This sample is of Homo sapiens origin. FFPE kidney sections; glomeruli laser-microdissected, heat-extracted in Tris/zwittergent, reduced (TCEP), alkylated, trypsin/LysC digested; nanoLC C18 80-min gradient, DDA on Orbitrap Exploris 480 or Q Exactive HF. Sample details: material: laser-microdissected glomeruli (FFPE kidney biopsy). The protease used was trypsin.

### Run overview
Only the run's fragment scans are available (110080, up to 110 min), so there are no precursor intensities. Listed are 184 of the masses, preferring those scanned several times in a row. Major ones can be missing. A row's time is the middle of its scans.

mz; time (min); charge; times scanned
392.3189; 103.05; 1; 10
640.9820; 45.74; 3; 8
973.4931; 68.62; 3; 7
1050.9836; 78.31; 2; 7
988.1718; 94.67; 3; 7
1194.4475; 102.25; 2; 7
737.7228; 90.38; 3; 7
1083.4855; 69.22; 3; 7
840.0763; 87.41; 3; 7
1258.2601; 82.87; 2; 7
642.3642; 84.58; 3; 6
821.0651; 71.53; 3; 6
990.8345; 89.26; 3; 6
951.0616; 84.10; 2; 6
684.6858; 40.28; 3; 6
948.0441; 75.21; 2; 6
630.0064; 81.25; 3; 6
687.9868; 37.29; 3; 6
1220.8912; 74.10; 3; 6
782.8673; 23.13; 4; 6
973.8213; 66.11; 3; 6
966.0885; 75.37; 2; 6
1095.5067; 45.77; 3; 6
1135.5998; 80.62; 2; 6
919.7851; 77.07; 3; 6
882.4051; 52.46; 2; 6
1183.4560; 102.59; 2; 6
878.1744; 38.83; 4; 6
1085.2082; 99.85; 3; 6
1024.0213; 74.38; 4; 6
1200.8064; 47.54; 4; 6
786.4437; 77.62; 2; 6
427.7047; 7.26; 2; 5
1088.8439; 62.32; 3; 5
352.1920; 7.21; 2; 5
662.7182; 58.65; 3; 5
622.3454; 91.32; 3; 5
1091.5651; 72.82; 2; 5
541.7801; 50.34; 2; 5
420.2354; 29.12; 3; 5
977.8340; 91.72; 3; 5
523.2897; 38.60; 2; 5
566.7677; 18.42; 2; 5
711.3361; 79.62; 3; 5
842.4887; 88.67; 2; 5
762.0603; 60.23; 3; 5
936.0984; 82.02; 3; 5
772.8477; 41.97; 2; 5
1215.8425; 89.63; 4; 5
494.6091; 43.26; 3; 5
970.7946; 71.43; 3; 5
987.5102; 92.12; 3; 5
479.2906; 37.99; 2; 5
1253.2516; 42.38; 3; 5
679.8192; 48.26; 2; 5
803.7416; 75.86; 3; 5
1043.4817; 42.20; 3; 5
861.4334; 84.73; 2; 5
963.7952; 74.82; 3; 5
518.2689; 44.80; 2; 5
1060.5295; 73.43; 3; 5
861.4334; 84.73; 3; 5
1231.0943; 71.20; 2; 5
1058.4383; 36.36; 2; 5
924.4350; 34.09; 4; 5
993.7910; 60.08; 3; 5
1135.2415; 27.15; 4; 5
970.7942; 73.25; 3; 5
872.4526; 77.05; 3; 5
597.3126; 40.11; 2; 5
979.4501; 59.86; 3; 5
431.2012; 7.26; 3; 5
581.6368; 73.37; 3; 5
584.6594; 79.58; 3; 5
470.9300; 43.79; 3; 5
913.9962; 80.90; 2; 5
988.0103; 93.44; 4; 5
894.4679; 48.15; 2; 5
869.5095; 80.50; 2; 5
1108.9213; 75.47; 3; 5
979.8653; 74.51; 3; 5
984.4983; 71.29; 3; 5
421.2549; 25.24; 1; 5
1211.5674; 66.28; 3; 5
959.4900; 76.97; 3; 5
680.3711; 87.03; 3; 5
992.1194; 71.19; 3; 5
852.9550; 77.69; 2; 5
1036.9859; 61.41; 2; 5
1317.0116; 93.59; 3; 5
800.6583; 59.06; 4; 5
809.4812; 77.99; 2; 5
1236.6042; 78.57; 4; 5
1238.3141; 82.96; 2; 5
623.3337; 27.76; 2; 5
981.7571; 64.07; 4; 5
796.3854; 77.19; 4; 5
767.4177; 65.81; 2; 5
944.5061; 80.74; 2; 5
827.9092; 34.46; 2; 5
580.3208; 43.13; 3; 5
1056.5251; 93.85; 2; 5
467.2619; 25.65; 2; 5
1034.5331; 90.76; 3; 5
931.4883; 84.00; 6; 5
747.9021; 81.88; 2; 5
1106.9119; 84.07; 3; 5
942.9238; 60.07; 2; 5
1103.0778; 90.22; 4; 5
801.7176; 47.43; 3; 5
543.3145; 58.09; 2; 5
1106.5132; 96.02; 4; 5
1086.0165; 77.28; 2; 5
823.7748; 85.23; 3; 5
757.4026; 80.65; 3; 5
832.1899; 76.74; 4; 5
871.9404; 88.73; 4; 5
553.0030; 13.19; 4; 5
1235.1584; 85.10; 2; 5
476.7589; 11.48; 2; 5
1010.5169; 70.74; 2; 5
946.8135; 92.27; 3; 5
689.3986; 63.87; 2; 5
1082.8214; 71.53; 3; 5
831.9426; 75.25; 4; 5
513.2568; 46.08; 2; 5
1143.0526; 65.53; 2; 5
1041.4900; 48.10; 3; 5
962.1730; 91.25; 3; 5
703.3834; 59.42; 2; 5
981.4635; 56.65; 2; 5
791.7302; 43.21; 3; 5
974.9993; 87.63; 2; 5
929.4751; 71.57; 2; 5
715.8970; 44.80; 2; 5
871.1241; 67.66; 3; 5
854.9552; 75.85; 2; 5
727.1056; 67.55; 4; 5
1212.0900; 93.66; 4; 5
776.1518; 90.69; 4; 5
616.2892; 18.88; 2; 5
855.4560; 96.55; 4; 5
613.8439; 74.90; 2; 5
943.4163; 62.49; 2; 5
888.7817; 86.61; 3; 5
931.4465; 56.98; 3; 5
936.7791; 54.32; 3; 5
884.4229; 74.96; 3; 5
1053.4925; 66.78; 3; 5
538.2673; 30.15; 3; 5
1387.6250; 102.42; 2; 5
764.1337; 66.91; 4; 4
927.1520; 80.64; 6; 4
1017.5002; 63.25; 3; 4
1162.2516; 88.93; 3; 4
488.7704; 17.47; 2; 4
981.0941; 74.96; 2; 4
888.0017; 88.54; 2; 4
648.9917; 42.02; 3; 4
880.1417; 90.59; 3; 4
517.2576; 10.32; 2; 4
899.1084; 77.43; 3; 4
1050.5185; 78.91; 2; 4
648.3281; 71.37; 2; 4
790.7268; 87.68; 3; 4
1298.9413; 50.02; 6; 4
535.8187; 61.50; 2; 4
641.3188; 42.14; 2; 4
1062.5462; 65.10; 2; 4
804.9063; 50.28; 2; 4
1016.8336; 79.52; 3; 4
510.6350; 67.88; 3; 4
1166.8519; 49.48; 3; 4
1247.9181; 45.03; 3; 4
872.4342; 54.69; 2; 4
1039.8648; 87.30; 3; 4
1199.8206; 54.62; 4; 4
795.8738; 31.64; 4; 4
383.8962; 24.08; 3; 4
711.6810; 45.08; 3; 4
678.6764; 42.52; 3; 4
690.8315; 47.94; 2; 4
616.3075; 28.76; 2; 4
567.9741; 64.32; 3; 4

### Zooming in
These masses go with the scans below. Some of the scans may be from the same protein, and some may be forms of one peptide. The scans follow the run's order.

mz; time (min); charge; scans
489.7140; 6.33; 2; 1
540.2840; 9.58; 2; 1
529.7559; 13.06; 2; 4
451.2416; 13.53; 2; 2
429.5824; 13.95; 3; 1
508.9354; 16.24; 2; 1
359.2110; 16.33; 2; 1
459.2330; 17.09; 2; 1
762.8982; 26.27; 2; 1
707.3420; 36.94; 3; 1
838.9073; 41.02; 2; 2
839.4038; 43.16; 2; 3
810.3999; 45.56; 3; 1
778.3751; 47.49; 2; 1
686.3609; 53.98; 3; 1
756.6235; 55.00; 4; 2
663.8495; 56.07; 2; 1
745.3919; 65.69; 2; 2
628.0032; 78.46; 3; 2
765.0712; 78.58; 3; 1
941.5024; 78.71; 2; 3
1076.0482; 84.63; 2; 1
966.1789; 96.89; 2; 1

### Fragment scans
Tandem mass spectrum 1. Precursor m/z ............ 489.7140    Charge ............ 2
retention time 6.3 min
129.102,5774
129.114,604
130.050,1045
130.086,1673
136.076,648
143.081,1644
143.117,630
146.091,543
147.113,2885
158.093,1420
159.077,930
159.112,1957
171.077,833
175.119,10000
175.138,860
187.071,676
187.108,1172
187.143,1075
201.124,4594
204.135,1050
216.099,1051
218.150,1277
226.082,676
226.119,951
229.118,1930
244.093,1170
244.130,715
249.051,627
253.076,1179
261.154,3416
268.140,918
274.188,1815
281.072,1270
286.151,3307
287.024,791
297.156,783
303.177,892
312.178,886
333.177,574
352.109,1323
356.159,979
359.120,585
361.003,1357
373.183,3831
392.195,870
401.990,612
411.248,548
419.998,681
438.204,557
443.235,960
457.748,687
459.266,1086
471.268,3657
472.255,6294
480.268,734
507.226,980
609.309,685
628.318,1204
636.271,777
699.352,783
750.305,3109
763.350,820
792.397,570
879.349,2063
Interpreted peaks: 147.113 = y(1) +K, 261.154 = y(2) +N, 392.195 = y(3) +M, 507.226 = y(4) +D, 636.271 = y(5) +E, 750.305 = y(6) +N, 879.349 = y(7) +E, 229.118 = b(2) +VE, 129.102 = y(1)-H2O, 130.086 = y(1)-NH3, 244.130 = y(2)-NH3, 201.124 = a(2), 359.120 = internal-NED
Call: VENEDMNK - 99%
Protein: Septin-2 (SEPTIN2, Q15019)

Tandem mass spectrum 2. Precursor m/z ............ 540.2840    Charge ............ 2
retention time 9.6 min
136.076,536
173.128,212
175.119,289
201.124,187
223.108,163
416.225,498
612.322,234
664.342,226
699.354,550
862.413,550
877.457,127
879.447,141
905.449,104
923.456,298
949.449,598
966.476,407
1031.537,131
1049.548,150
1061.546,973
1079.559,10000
Interpreted peaks: 175.119 = y(1) +R, 416.225 = y(4) +PGS, 879.447 = y(8), 966.476 = y(9) +S, 201.124 = b(2) +LS, 664.342 = b(6), 905.449 = b(9) +PGS, 612.322 = y(6)-NH3, 699.354 = y(7)-NH3, 862.413 = y(8)-NH3, 949.449 = y(9)-NH3, 173.128 = a(2), 877.457 = a(9), 1079.559 = p, 136.076 = imm(Y)
Call: LSYSGRPGSR - 90%
Protein: PDZ and LIM domain protein 2 (PDLIM2, Q96JY6)

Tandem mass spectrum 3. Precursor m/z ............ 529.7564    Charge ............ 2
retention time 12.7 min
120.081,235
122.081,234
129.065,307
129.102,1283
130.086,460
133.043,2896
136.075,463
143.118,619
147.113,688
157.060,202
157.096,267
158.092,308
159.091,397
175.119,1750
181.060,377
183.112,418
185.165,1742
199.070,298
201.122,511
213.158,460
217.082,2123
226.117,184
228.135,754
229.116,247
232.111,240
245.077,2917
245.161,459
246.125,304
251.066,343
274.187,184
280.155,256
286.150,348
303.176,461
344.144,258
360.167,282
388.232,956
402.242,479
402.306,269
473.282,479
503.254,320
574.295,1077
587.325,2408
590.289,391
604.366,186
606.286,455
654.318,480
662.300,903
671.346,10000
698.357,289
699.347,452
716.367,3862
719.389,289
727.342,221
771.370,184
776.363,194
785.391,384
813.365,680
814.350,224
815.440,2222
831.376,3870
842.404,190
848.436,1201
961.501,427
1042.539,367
Interpreted peaks: 175.119 = y(1) +R, 274.187 = y(2) +V, 388.232 = y(3) +N, 503.254 = y(4) +D, 574.295 = y(5) +A, 671.346 = y(6) +P, 831.376 = y(7) +C(cam), 129.065 = b(2) +AG, 228.135 = b(3) +V, 158.092 = y(1)-NH3, 654.318 = y(6)-NH3, 813.365 = y(7)-H2O, 814.350 = y(7)-NH3, 133.043 = imm(C(cam))
Call: AGVC(cam)PADNVR - 99%
Protein: WAP four-disulfide core domain protein 12 (WFDC12, Q8WWY7)

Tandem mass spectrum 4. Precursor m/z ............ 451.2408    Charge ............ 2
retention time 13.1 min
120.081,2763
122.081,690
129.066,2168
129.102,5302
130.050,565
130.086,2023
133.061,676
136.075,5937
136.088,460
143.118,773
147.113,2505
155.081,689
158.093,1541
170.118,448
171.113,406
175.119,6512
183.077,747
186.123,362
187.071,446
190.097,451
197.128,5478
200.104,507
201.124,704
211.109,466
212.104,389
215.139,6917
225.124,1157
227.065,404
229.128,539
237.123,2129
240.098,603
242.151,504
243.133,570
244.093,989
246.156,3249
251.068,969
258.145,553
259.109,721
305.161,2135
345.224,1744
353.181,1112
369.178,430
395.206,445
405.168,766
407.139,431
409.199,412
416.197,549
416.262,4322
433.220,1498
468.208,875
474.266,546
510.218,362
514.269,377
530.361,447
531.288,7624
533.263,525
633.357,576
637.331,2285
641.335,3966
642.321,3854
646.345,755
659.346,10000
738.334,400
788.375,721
Interpreted peaks: 175.119 = y(1) +R, 246.156 = y(2) +A, 345.224 = y(3) +V, 416.262 = y(4) +A, 531.288 = y(5) +D, 659.346 = y(6) +Q, 243.133 = b(2) +EI, 158.093 = y(1)-NH3, 229.128 = y(2)-NH3, 641.335 = y(6)-H2O, 642.321 = y(6)-NH3, 225.124 = b(2)-H2O, 353.181 = b(3)-H2O, 468.208 = b(4)-H2O, 215.139 = a(2), 143.118 = internal-AV-CO, 171.113 = internal-AV, 187.071 = internal-DA, 242.151 = internal-IQ, 244.093 = internal-QD
Call: EIQDAVAR - 99%
Protein: Antigen peptide transporter 2 (TAP2, Q03519)

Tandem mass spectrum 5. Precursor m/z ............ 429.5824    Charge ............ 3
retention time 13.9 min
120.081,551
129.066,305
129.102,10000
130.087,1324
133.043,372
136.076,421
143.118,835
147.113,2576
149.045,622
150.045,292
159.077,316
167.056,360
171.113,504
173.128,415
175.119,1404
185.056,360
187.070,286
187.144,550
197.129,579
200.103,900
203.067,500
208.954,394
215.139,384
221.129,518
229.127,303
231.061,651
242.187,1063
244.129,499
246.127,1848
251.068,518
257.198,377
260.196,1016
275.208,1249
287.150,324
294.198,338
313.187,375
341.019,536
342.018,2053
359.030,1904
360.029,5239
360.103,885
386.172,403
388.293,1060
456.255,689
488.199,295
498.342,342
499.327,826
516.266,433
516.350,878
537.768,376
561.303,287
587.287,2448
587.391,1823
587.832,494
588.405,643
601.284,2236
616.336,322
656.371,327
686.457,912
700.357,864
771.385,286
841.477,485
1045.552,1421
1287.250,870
Interpreted peaks: 147.113 = y(1) +K, 275.208 = y(2) +K, 388.293 = y(3) +L, 516.350 = y(4) +Q, 587.391 = y(5) +A, 294.198 = y(5)++, 686.457 = y(6) +V, 1045.552 = y(9) +DDE, 242.187 = b(2) +LK, 601.284 = b(5) +DDE, 700.357 = b(6) +V, 771.385 = b(7) +A, 129.102 = y(1)-H2O, 130.087 = y(1)-NH3, 257.198 = y(2)-H2O, 498.342 = y(4)-H2O, 499.327 = y(4)-NH3, 313.187 = internal-AQL, 360.103 = internal-DDE, 488.199 = internal-KDDE
Call: LKDDEVAQLKK - 99%
Protein: L-lactate dehydrogenase B chain (LDHB, P07195)

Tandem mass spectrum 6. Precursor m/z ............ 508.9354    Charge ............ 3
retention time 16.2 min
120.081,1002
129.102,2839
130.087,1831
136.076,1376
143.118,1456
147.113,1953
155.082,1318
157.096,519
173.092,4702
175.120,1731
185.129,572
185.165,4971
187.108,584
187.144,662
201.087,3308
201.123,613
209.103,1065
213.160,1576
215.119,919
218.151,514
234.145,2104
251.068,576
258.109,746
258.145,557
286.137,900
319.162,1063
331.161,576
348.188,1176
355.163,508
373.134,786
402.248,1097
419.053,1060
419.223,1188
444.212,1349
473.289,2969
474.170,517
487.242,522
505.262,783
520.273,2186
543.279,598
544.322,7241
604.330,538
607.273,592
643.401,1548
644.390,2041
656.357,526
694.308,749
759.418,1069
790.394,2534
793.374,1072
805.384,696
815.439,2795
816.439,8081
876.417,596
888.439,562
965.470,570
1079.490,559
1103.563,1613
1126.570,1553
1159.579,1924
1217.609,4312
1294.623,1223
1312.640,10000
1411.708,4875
Interpreted peaks: 147.113 = y(1) +K, 234.145 = y(2) +S, 348.188 = y(3) +N, 419.223 = y(4) +A, 520.273 = y(5) +T, 1126.570 = y(10), 1312.640 = y(12) +AD, 1411.708 = y(13) +V, 213.160 = b(2) +IV, 656.357 = b(6), 129.102 = y(1)-H2O, 130.087 = y(1)-NH3, 331.161 = y(3)-NH3, 1294.623 = y(12)-H2O, 888.439 = b(8)-H2O, 185.165 = a(2), 444.212 = internal-ADK(me)D, 136.076 = imm(Y)
Call: IVADK(me)DYSVTANSK - 70% or IVADKD(me)YSVTANSK - 15% or IVAD(me)KDYSVTANSK - 5%
The fragments leave the site open.
Protein: L-lactate dehydrogenase B chain (LDHB, P07195)

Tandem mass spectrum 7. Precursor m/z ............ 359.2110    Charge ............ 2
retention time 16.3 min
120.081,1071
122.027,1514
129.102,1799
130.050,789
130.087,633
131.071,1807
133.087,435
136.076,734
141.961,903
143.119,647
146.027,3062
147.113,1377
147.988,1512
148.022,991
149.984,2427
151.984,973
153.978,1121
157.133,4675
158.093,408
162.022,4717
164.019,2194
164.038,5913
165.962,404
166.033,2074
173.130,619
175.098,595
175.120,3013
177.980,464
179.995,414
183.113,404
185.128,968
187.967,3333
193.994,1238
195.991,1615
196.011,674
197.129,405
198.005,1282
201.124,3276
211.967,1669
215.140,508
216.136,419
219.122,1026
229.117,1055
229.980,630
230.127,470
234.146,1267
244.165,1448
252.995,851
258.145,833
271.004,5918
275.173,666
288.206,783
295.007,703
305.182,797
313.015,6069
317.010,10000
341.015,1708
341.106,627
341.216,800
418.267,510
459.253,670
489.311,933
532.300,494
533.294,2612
Interpreted peaks: 147.113 = y(1) +K, 234.146 = y(2) +S, 305.182 = y(3) +A, 418.267 = y(4) +L, 533.294 = y(5) +D, 185.128 = b(2) +AI, 129.102 = y(1)-H2O, 130.087 = y(1)-NH3, 216.136 = y(2)-H2O, 201.124 = y(4)-NH3++, 258.145 = y(5)-H2O++, 157.133 = a(2)
Call: AIDLASK - 98%
Protein: Vacuolar protein sorting-associated protein 4B (VPS4B, O75351)

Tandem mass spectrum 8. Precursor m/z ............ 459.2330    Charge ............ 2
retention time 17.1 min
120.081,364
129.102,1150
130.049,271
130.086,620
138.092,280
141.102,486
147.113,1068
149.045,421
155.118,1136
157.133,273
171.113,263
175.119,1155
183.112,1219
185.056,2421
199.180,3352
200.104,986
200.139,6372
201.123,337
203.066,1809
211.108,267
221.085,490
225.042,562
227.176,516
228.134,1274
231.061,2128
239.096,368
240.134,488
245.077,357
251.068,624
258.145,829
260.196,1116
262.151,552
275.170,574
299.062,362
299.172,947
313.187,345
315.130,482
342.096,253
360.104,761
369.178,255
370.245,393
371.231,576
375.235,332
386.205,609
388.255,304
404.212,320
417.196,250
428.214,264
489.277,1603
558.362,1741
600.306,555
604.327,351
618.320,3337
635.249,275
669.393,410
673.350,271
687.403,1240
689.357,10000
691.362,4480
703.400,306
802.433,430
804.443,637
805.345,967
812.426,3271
Interpreted peaks: 147.113 = y(1) +K, 260.196 = y(2) +L, 388.255 = y(3) +Q, 558.362 = y(5) +VA, 687.403 = y(6) +E, 802.433 = y(7) +D, 231.061 = b(2) +DD, 360.104 = b(3) +E, 129.102 = y(1)-H2O, 130.086 = y(1)-NH3, 370.245 = y(3)-H2O, 371.231 = y(3)-NH3, 669.393 = y(6)-H2O, 342.096 = b(3)-H2O, 203.066 = a(2)
Call: DDEVAQLK - 99%
Protein: L-lactate dehydrogenase B chain (LDHB, P07195)
Likely also present: NLAENISR, charge 2, m/z 458.75; its peaks: 175.119 = y(1), 228.134 = b(2), 262.151 = y(2), 299.172 = b(3), 375.235 = y(3), 428.214 = b(4), 489.277 = y(4), 618.320 = y(5), 689.357 = y(6)

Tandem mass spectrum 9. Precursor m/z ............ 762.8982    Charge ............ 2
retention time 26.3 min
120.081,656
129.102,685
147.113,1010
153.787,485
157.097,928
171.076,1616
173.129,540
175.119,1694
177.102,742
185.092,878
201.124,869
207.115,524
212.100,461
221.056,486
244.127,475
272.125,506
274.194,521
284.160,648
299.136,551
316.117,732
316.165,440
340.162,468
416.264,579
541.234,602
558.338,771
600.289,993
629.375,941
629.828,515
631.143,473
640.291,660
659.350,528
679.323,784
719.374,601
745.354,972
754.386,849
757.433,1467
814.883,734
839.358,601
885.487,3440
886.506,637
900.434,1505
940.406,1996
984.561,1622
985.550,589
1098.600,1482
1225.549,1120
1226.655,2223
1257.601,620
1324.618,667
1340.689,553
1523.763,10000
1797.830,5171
Interpreted peaks: 175.119 = y(1) +R, 416.264 = y(4) +GAL, 558.338 = y(6) +AA, 629.375 = y(7) +A, 757.433 = y(8) +Q, 885.487 = y(9) +Q, 984.561 = y(10) +V, 1098.600 = y(11) +N, 1226.655 = y(12) +Q, 1340.689 = y(13) +N, 719.374 = y(14)++ +P, 185.092 = b(2) +SP, 299.136 = b(3) +N, 541.234 = b(5) +QN, 157.097 = a(2), 754.386 = p-NH3++, 340.162 = internal-PNQ
Call: SPNQNVQQAAAGALR - 99%
Protein: Plakophilin-1 (PKP1, Q13835)

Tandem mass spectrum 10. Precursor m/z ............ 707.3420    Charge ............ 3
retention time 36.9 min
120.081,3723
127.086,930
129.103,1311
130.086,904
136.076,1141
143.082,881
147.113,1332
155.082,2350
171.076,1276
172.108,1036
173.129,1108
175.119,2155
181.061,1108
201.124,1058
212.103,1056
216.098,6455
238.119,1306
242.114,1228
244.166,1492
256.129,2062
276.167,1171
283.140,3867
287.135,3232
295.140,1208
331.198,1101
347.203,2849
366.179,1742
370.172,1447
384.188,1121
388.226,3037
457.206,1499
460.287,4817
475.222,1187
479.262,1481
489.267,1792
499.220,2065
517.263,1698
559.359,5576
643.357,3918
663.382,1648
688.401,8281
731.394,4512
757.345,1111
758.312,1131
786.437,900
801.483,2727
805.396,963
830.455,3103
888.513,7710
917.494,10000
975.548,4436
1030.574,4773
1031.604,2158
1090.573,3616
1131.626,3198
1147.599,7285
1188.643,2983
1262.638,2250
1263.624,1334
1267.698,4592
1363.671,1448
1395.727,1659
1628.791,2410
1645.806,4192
Interpreted peaks: 175.119 = y(1) +R, 276.167 = y(2) +T, 347.203 = y(3) +A, 460.287 = y(4) +L, 559.359 = y(5) +V, 688.401 = y(6) +E, 801.483 = y(7) +L, 888.513 = y(8) +S, 975.548 = y(9) +S, 1090.573 = y(10) +D, 1147.599 = y(11) +G, 1262.638 = y(12) +N(deam), 1363.671 = y(13) +T, 1645.806 = y(16) +PGQ, 216.098 = b(2) +SQ, 287.135 = b(3) +A, 757.345 = b(8), 1628.791 = y(16)-NH3, 370.172 = b(4)-H2O, 457.206 = b(5)-H2O, 127.086 = internal-PG-CO, 155.082 = internal-PG, 173.129 = internal-SL-CO, 201.124 = internal-SL, 242.114 = internal-SPG, 283.140 = internal-PGQ, 384.188 = internal-PGQT
Call: SQATSPGQTN(deam)GDSSLEVLATR - 98%
Protein: PDZ and LIM domain protein 2 (PDLIM2, Q96JY6)

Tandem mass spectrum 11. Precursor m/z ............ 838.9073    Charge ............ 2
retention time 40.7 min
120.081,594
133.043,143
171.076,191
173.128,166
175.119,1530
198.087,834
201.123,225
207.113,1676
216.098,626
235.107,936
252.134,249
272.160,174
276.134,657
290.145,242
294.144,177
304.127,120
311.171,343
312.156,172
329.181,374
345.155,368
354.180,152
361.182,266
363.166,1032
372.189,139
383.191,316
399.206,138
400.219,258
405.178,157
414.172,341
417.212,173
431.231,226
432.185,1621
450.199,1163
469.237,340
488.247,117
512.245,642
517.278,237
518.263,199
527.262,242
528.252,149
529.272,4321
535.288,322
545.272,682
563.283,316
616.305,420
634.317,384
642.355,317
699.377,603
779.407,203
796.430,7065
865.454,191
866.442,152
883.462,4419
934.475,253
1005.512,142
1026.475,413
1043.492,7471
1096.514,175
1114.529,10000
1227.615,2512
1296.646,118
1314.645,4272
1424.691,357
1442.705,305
Interpreted peaks: 175.119 = y(1) +R, 290.145 = y(2) +D, 361.182 = y(3) +A, 529.272 = y(5) +PA, 642.355 = y(6) +L, 699.377 = y(7) +G, 796.430 = y(8) +P, 883.462 = y(9) +S, 1043.492 = y(10) +C(cam), 1114.529 = y(11) +A, 1227.615 = y(12) +L, 1314.645 = y(13) +S, 1442.705 = y(14) +Q, 235.107 = b(2) +SF, 363.166 = b(3) +Q, 450.199 = b(4) +S, 563.283 = b(5) +L, 634.317 = b(6) +A, 512.245 = y(5)-NH3, 779.407 = y(8)-NH3, 865.454 = y(9)-H2O, 866.442 = y(9)-NH3, 1026.475 = y(10)-NH3, 1096.514 = y(11)-H2O, 1296.646 = y(13)-H2O, 1424.691 = y(14)-H2O, 345.155 = b(3)-H2O, 432.185 = b(4)-H2O, 545.272 = b(5)-H2O, 616.305 = b(6)-H2O, 207.113 = a(2), 535.288 = a(5), 173.128 = internal-SL-CO, 198.087 = internal-QS-H2O, 201.123 = internal-SL, 216.098 = internal-QS, 272.160 = internal-SLA, 276.134 = internal-FQ, 311.171 = internal-QSL-H2O, 329.181 = internal-QSL, 400.219 = internal-QSLA, 120.081 = imm(F), 133.043 = imm(C(cam))
Call: SFQSLAC(cam)SPGLPAADR - 99%
Protein: PDZ and LIM domain protein 2 (PDLIM2, Q96JY6)

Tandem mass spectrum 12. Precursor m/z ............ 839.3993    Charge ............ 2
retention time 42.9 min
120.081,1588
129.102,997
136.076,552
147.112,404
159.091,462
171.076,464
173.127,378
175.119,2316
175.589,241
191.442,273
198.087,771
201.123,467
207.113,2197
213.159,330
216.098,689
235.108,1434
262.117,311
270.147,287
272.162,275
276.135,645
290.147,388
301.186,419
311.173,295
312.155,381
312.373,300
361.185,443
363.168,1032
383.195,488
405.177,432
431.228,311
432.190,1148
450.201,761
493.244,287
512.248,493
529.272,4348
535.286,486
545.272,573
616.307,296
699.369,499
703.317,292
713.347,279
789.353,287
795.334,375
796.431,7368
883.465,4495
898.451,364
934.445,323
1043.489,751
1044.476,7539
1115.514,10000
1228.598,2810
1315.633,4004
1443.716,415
Interpreted peaks: none made
Call: no reliable match

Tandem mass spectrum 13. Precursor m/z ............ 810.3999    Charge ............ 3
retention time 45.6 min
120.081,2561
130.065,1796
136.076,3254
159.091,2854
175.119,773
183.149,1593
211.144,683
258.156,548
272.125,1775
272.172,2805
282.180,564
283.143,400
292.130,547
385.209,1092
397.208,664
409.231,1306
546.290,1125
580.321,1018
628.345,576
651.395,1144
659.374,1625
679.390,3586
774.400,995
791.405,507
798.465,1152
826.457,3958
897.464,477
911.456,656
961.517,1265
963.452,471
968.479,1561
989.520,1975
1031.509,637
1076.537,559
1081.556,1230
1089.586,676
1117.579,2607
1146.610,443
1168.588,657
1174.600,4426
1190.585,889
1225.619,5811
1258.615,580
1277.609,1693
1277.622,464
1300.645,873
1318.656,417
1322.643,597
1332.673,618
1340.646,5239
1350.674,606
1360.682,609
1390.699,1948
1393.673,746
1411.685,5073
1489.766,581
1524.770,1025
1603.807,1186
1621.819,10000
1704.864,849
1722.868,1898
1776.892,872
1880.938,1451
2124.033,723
Interpreted peaks: 175.119 = y(1) +R, 272.172 = y(2) +P, 409.231 = y(3) +H, 1350.674 = y(11), 397.208 = b(4), 1393.673 = b(15), 1332.673 = y(11)-H2O, 1190.585 = b(13)-NH3
Call: PAEVTSHAASGAKADQEEQIHPR - 70%
Protein: LIM domain and actin-binding protein 1 (LIMA1, Q9UHB6), if the peptide is right

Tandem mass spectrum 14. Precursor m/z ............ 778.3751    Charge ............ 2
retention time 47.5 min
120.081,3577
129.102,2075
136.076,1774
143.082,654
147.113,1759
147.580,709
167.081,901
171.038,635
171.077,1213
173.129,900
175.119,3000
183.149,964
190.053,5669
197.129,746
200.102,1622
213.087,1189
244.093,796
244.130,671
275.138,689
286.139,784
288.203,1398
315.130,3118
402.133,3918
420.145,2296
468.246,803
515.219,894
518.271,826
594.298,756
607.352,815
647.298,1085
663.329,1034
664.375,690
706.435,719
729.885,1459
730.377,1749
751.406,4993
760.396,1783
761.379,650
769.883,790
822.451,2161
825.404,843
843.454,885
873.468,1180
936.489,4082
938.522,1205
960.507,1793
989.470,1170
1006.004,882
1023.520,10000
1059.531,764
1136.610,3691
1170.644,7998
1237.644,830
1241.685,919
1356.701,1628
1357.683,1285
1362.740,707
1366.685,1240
Interpreted peaks: 175.119 = y(1) +R, 288.203 = y(2) +I, 607.352 = y(5) +TFA, 664.375 = y(6) +G, 751.406 = y(7) +S, 822.451 = y(8) +A, 936.489 = y(9) +N, 1023.520 = y(10) +S, 1136.610 = y(11) +L, 1237.644 = y(12) +T, 1366.685 = y(13) +E, 190.053 = b(1) +(ac)-M(ox), 420.145 = b(3) +ET, 402.133 = b(3)-H2O, 515.219 = b(4)-H2O, 120.081 = imm(F)
Call: (ac)-M(ox)ETLSNASGTFAIR - 99%
Protein: Serpin B9 (SERPINB9, P50453)

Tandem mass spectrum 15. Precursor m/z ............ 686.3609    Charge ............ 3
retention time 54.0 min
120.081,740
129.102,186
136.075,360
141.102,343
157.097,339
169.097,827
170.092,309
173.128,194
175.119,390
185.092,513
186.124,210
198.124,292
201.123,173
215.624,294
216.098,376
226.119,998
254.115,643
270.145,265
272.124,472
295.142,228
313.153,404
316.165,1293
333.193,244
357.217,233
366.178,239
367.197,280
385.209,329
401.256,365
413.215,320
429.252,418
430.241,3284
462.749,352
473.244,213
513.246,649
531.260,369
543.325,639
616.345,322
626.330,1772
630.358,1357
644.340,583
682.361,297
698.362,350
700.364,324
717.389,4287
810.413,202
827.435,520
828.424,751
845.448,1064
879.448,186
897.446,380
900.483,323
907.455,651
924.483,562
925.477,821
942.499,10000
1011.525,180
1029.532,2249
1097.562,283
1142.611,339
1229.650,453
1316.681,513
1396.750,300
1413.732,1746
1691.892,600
Interpreted peaks: 175.119 = y(1) +R, 430.241 = y(4) +PAS, 215.624 = y(4)++, 543.325 = y(5) +L, 630.358 = y(6) +S, 717.389 = y(7) +S, 845.448 = y(8) +Q, 942.499 = y(9) +P, 1029.532 = y(10) +S, 1142.611 = y(11) +L, 1229.650 = y(12) +S, 1316.681 = y(13) +S, 1413.732 = y(14) +P, 216.098 = b(3) +GGT, 313.153 = b(4) +P, 531.260 = b(6) +AF, 644.340 = b(7) +L, 828.424 = b(9) +PS, 316.165 = y(3)-NH3, 413.215 = y(4)-NH3, 700.364 = y(7)-NH3, 827.435 = y(8)-H2O, 924.483 = y(9)-H2O, 925.477 = y(9)-NH3, 462.749 = y(9)-H2O++, 1011.525 = y(10)-H2O, 698.362 = y(14)-H2O++, 295.142 = b(4)-H2O, 366.178 = b(5)-H2O, 513.246 = b(6)-H2O, 626.330 = b(7)-H2O, 810.413 = b(9)-H2O, 897.446 = b(10)-H2O, 1097.562 = b(12)-H2O, 616.345 = a(7), 141.102 = internal-PA-CO, 157.097 = internal-PS-CO, 169.097 = internal-PA, 173.128 = internal-SL-CO, 185.092 = internal-PS, 198.124 = internal-PQ-CO, 201.123 = internal-SL, 226.119 = internal-PQ, 254.115 = internal-PSS-H2O, 270.145 = internal-TPA, 272.124 = internal-PSS, 385.209 = internal-LPSS, 429.252 = internal-PAFL, 120.081 = imm(F)
Call: GGTPAFLPSSLSPQSSLPASR - 99%
Protein: PDZ and LIM domain protein 2 (PDLIM2, Q96JY6)

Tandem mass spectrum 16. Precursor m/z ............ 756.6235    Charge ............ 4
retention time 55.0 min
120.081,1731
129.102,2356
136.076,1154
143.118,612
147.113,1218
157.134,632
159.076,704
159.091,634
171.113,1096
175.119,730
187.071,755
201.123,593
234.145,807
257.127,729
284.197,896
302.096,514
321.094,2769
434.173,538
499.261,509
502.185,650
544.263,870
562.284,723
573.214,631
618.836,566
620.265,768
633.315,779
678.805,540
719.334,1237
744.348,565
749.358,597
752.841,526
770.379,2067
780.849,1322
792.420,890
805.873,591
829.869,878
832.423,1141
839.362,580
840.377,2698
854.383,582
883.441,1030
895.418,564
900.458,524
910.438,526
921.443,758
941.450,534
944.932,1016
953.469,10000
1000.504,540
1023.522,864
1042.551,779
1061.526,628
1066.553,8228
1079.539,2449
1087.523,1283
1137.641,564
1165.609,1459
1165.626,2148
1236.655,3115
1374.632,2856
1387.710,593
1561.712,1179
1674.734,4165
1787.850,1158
Interpreted peaks: 147.113 = y(1) +K, 234.145 = y(2) +S, 562.284 = y(5) +EAQ, 633.315 = y(6) +A, 770.379 = y(7) +H, 1087.523 = y(10) +GM(ox)L, 544.263 = y(10)++, 1374.632 = y(13) +SAE, 780.849 = y(15)++ +GE, 1674.734 = y(16) +N, 1787.850 = y(17) +I, 187.071 = b(2) +DA, 302.096 = b(3) +D, 840.377 = b(8), 953.469 = b(9) +I, 1066.553 = b(10) +I, 1165.626 = b(11) +V, 1236.655 = b(12) +A, 618.836 = b(12)++, 129.102 = y(1)-H2O, 1023.522 = y(10)-CH4SO, 678.805 = y(13)-H2O++, 159.076 = a(2), 143.118 = internal-VA-CO, 171.113 = internal-VA, 284.197 = internal-IVA
Call: DADLRPGDIIVAINGESAEGM(ox)LHAEAQSK - 99%
Protein: PDZ and LIM domain protein 2 (PDLIM2, Q96JY6)

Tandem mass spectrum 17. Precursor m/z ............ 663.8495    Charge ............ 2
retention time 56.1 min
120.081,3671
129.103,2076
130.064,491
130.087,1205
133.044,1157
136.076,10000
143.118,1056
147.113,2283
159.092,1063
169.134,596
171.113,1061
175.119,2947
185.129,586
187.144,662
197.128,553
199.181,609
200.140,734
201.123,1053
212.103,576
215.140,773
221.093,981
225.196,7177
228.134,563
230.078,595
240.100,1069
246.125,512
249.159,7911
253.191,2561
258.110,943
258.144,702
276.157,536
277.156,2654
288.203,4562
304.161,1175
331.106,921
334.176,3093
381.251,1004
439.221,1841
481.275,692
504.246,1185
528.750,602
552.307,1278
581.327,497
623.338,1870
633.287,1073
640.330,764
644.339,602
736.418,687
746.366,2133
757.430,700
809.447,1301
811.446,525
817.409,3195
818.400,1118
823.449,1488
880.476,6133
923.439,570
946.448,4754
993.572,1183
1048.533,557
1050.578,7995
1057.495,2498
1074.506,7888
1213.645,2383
Interpreted peaks: 175.119 = y(1) +R, 304.161 = y(2) +E, 504.246 = y(4) +AE, 633.287 = y(5) +E, 746.366 = y(6) +L, 817.409 = y(7) +A, 946.448 = y(8) +E, 1074.506 = y(9) +Q, 253.191 = b(2) +(+26)-LL, 381.251 = b(3) +Q, 581.327 = b(5) +EA, 823.449 = b(7) +LE, 1057.495 = y(9)-NH3, 528.750 = y(9)-H2O++, 225.196 = a(2)
Call: (+26)-LLQEALEAEER - 75%
Protein: PDZ and LIM domain protein 2 (PDLIM2, Q96JY6), if the peptide is right

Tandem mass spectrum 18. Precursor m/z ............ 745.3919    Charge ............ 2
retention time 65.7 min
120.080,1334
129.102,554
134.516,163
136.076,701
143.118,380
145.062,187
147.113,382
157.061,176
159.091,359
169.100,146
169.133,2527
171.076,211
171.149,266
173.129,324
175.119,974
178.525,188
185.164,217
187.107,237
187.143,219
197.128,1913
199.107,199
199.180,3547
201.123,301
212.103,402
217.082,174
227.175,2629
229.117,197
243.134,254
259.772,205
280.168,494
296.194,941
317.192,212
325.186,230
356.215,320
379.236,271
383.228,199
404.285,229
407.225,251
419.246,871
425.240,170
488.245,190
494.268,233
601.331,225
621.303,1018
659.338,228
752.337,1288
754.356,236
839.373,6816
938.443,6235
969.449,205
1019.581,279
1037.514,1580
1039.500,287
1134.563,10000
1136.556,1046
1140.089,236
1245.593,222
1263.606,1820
Interpreted peaks: 175.119 = y(1) +R, 419.246 = y(3) +ML, 621.303 = y(5) +SD, 752.337 = y(6) +M, 839.373 = y(7) +S, 938.443 = y(8) +V, 1037.514 = y(9) +V, 1134.563 = y(10) +P, 1263.606 = y(11) +E, 227.175 = b(2) +LL, 356.215 = b(3) +E, 1245.593 = y(11)-H2O, 199.180 = a(2), 169.133 = internal-PV-CO, 187.107 = internal-VS, 197.128 = internal-PV, 243.134 = internal-LE, 296.194 = internal-PVV, 383.228 = internal-PVVS, 425.240 = internal-EPVV
Call: LLEPVVSMSDMLR - 99%
Protein: Vacuolar protein sorting-associated protein 4B (VPS4B, O75351)

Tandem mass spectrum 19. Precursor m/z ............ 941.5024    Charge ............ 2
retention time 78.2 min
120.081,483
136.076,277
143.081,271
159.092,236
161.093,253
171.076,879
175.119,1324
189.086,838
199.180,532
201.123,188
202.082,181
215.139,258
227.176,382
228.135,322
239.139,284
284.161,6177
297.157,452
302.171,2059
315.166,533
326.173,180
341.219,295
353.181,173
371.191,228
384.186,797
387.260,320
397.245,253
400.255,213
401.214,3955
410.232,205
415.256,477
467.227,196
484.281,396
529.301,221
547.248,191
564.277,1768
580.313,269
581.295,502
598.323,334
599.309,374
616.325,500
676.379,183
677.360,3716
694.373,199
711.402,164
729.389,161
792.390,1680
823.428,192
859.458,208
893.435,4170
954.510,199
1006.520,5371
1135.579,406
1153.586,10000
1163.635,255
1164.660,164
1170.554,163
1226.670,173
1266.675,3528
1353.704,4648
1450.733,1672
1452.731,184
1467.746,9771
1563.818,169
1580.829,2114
Interpreted peaks: 175.119 = y(1) +R, 401.214 = y(3) +PE, 564.277 = y(4) +Y, 677.360 = y(5) +L, 792.390 = y(6) +D, 893.435 = y(7) +T, 1006.520 = y(8) +L, 1153.586 = y(9) +F, 1266.675 = y(10) +L, 1353.704 = y(11) +S, 1467.746 = y(12) +N, 1580.829 = y(13) +I, 189.086 = b(2) +ST, 302.171 = b(3) +L, 415.256 = b(4) +I, 529.301 = b(5) +N, 616.325 = b(6) +S, 384.186 = y(3)-NH3, 547.248 = y(4)-NH3, 1135.579 = y(9)-H2O, 1450.733 = y(12)-NH3, 171.076 = b(2)-H2O, 284.161 = b(3)-H2O, 397.245 = b(4)-H2O, 598.323 = b(6)-H2O, 599.309 = b(6)-NH3, 711.402 = b(7)-H2O, 859.458 = b(8)-NH3, 161.093 = a(2), 387.260 = a(4), 199.180 = internal-LI-CO, 201.123 = internal-SL, 202.082 = internal-NS, 215.139 = internal-TL, 227.176 = internal-LI, 228.135 = internal-IN, 297.157 = internal-INS-H2O, 315.166 = internal-INS, 341.219 = internal-LIN, 120.081 = imm(F), 136.076 = imm(Y)
Call: STLINSLFLTDLYPER - 99%
Protein: Septin-2 (SEPTIN2, Q15019)

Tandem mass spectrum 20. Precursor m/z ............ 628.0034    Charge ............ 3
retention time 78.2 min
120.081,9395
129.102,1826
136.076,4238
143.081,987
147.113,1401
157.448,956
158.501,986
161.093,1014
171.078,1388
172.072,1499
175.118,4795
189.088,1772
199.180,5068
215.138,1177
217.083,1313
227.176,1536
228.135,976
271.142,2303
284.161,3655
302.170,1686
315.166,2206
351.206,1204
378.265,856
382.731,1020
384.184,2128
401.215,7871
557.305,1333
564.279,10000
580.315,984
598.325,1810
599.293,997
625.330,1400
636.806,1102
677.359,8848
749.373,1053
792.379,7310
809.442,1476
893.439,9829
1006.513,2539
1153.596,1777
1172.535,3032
Same neutral mass as scan 19, in a different charge state and at about the same time. Shared peaks include that scan's y(1), y(3), y(4), y(5), y(6), y(7), y(8) and y(9).
Interpreted peaks: 175.118 = y(1) +R, 401.215 = y(3) +PE, 564.279 = y(4) +Y, 677.359 = y(5) +L, 792.379 = y(6) +D, 893.439 = y(7) +T, 1006.513 = y(8) +L, 1153.596 = y(9) +F, 189.088 = b(2) +ST, 302.170 = b(3) +L, 384.184 = y(3)-NH3, 625.330 = y(10)-NH3++, 171.078 = b(2)-H2O, 284.161 = b(3)-H2O, 598.325 = b(6)-H2O, 599.293 = b(6)-NH3, 161.093 = a(2), 199.180 = internal-LI-CO, 215.138 = internal-TL, 217.083 = internal-TD, 227.176 = internal-LI, 228.135 = internal-IN, 315.166 = internal-INS, 120.081 = imm(F), 136.076 = imm(Y)
Call: STLINSLFLTDLYPER - 99%
Protein: Septin-2 (SEPTIN2, Q15019)

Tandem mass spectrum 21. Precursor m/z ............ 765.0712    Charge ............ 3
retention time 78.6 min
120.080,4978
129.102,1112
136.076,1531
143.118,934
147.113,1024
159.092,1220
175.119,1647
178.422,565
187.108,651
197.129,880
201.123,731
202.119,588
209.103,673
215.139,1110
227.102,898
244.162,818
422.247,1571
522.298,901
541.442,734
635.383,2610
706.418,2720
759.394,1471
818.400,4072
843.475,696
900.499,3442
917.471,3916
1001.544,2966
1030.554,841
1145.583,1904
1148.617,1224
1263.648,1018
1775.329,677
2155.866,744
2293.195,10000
Interpreted peaks: none made
Call: unidentified

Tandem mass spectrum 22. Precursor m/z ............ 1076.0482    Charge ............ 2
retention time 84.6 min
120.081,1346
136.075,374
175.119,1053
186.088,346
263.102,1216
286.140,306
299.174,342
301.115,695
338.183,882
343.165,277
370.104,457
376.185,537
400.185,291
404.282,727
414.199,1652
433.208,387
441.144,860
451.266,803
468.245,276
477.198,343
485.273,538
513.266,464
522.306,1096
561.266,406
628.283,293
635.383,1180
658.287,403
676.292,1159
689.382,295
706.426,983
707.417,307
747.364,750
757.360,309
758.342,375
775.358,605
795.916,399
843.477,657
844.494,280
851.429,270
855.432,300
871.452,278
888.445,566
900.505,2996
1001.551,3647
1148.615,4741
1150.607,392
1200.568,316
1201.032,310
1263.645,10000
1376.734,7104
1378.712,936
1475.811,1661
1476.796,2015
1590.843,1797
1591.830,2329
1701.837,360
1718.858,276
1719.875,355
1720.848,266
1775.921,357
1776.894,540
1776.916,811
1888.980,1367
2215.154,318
Interpreted peaks: 175.119 = y(1) +R, 338.183 = y(2) +Y, 451.266 = y(3) +L, 522.306 = y(4) +A, 635.383 = y(5) +L, 706.426 = y(6) +A, 843.477 = y(7) +H, 900.505 = y(8) +G, 1001.551 = y(9) +T, 1148.615 = y(10) +F, 1263.645 = y(11) +D, 1376.734 = y(12) +I, 1475.811 = y(13) +V, 1590.843 = y(14) +D, 795.916 = y(14)++, 1718.858 = y(15) +Q, 1775.921 = y(16) +G, 1888.980 = y(17) +L, 263.102 = b(2) +FD, 376.185 = b(3) +L, 433.208 = b(4) +G, 561.266 = b(5) +Q, 676.292 = b(6) +D, 775.358 = b(7) +V, 888.445 = b(8) +I, 1701.837 = y(15)-NH3, 851.429 = y(15)-NH3++, 658.287 = b(6)-H2O, 757.360 = b(7)-H2O, 758.342 = b(7)-NH3, 747.364 = a(7), 186.088 = internal-GQ, 286.140 = internal-DLG, 301.115 = internal-GQD, 414.199 = internal-DLGQ, 120.081 = imm(F), 136.075 = imm(Y), 1719.875 = y(15) 13C
Call: FDLGQDVIDFTGHALALYR - 99%
Protein: Rab GDP dissociation inhibitor beta (GDI2, P50395) (or a close relative)

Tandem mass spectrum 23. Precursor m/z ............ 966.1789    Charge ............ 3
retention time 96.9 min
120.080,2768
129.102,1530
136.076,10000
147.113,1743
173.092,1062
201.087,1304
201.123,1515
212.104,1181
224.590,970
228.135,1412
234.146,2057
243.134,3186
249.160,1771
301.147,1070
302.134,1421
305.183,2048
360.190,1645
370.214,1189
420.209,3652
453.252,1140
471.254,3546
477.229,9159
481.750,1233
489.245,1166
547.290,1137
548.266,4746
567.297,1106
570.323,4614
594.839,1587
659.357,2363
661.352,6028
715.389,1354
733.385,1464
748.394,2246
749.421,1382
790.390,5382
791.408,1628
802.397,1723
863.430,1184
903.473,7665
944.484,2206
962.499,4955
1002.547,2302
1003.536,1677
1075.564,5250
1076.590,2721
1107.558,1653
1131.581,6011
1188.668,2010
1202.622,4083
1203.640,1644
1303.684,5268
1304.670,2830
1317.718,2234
Interpreted peaks: 147.113 = y(1) +K, 234.146 = y(2) +S, 305.183 = y(3) +A, 420.209 = y(4) +N(deam), 477.229 = y(5) +G, 548.266 = y(6) +A, 661.352 = y(7) +L, 790.390 = y(8) +E, 903.473 = y(9) +L, 1002.547 = y(10) +V, 1131.581 = y(11) +E, 1202.622 = y(12) +A, 1303.684 = y(13) +T, 1003.536 = y(19)++, 228.135 = b(3) +VGA, 471.254 = b(6) +TAA, 570.323 = b(7) +V, 733.385 = b(8) +Y, 962.499 = b(11) +SAA, 1075.564 = b(12) +I, 1188.668 = b(13) +L, 1317.718 = b(14) +E, 453.252 = b(6)-H2O, 715.389 = b(8)-H2O, 802.397 = b(9)-H2O, 944.484 = b(11)-H2O, 129.102 = a(2), 173.092 = internal-AT, 201.087 = internal-AE, 243.134 = internal-LE, 302.134 = internal-TAE, 136.076 = imm(Y)
Call: VGATAAVYSAAILEYLTAEVLELAGN(deam)ASK - 98%
Protein: Histone H2A.Z (H2AZ1, P0C0S5) (or a close relative)

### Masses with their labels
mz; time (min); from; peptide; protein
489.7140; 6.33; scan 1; VENEDMNK; SEPTIN2
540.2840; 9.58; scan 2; LSYSGRPGSR; PDLIM2
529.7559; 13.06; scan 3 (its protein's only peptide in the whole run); AGVC(cam)PADNVR; WFDC12 (rests on one peptide)
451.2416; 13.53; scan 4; EIQDAVAR; TAP2
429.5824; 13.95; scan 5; LKDDEVAQLKK; LDHB
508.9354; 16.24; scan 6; IVADK(me)DYSVTANSK (site uncertain); LDHB
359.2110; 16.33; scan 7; AIDLASK; VPS4B
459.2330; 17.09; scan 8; DDEVAQLK; LDHB
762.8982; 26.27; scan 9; SPNQNVQQAAAGALR; PKP1
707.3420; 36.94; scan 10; SQATSPGQTN(deam)GDSSLEVLATR; PDLIM2
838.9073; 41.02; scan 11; SFQSLAC(cam)SPGLPAADR; PDLIM2
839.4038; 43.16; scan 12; no label; -
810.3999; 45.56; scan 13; PAEVTSHAASGAKADQEEQIHPR (uncertain); LIMA1, if the peptide is right
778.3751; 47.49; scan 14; (ac)-M(ox)ETLSNASGTFAIR; SERPINB9
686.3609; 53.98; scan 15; GGTPAFLPSSLSPQSSLPASR; PDLIM2
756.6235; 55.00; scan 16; DADLRPGDIIVAINGESAEGM(ox)LHAEAQSK; PDLIM2
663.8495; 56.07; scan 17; (+26)-LLQEALEAEER (uncertain); PDLIM2, if the peptide is right
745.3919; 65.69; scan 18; LLEPVVSMSDMLR; VPS4B
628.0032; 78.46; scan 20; STLINSLFLTDLYPER; SEPTIN2
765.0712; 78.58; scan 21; no label; -
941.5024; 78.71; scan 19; STLINSLFLTDLYPER; SEPTIN2
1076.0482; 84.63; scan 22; FDLGQDVIDFTGHALALYR; GDI2 (or a close relative)
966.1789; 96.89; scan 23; VGATAAVYSAAILEYLTAEVLELAGN(deam)ASK; H2AZ1 (or a close relative)

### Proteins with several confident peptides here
- Scans 1, 19 and 20: 2 peptides of Septin-2 (SEPTIN2, Q15019). These scans cover residues 51-66 and 311-318 of its 361 residues.
- Scans 2, 10, 11, 15 and 16: 5 peptides of PDZ and LIM domain protein 2 (PDLIM2, Q96JY6). These scans cover residues 40-68, 83-103, 154-179 and 255-275 of its 352 residues. Scan 17 may belong here too.
- Scans 5, 6 and 8: 3 peptides of L-lactate dehydrogenase B chain (LDHB, P07195). These scans cover residues 78-91 and 309-319 of its 334 residues.
- Scans 7 and 18: 2 peptides of Vacuolar protein sorting-associated protein 4B (VPS4B, O75351). These scans cover residues 11-17 and 404-416 of its 444 residues.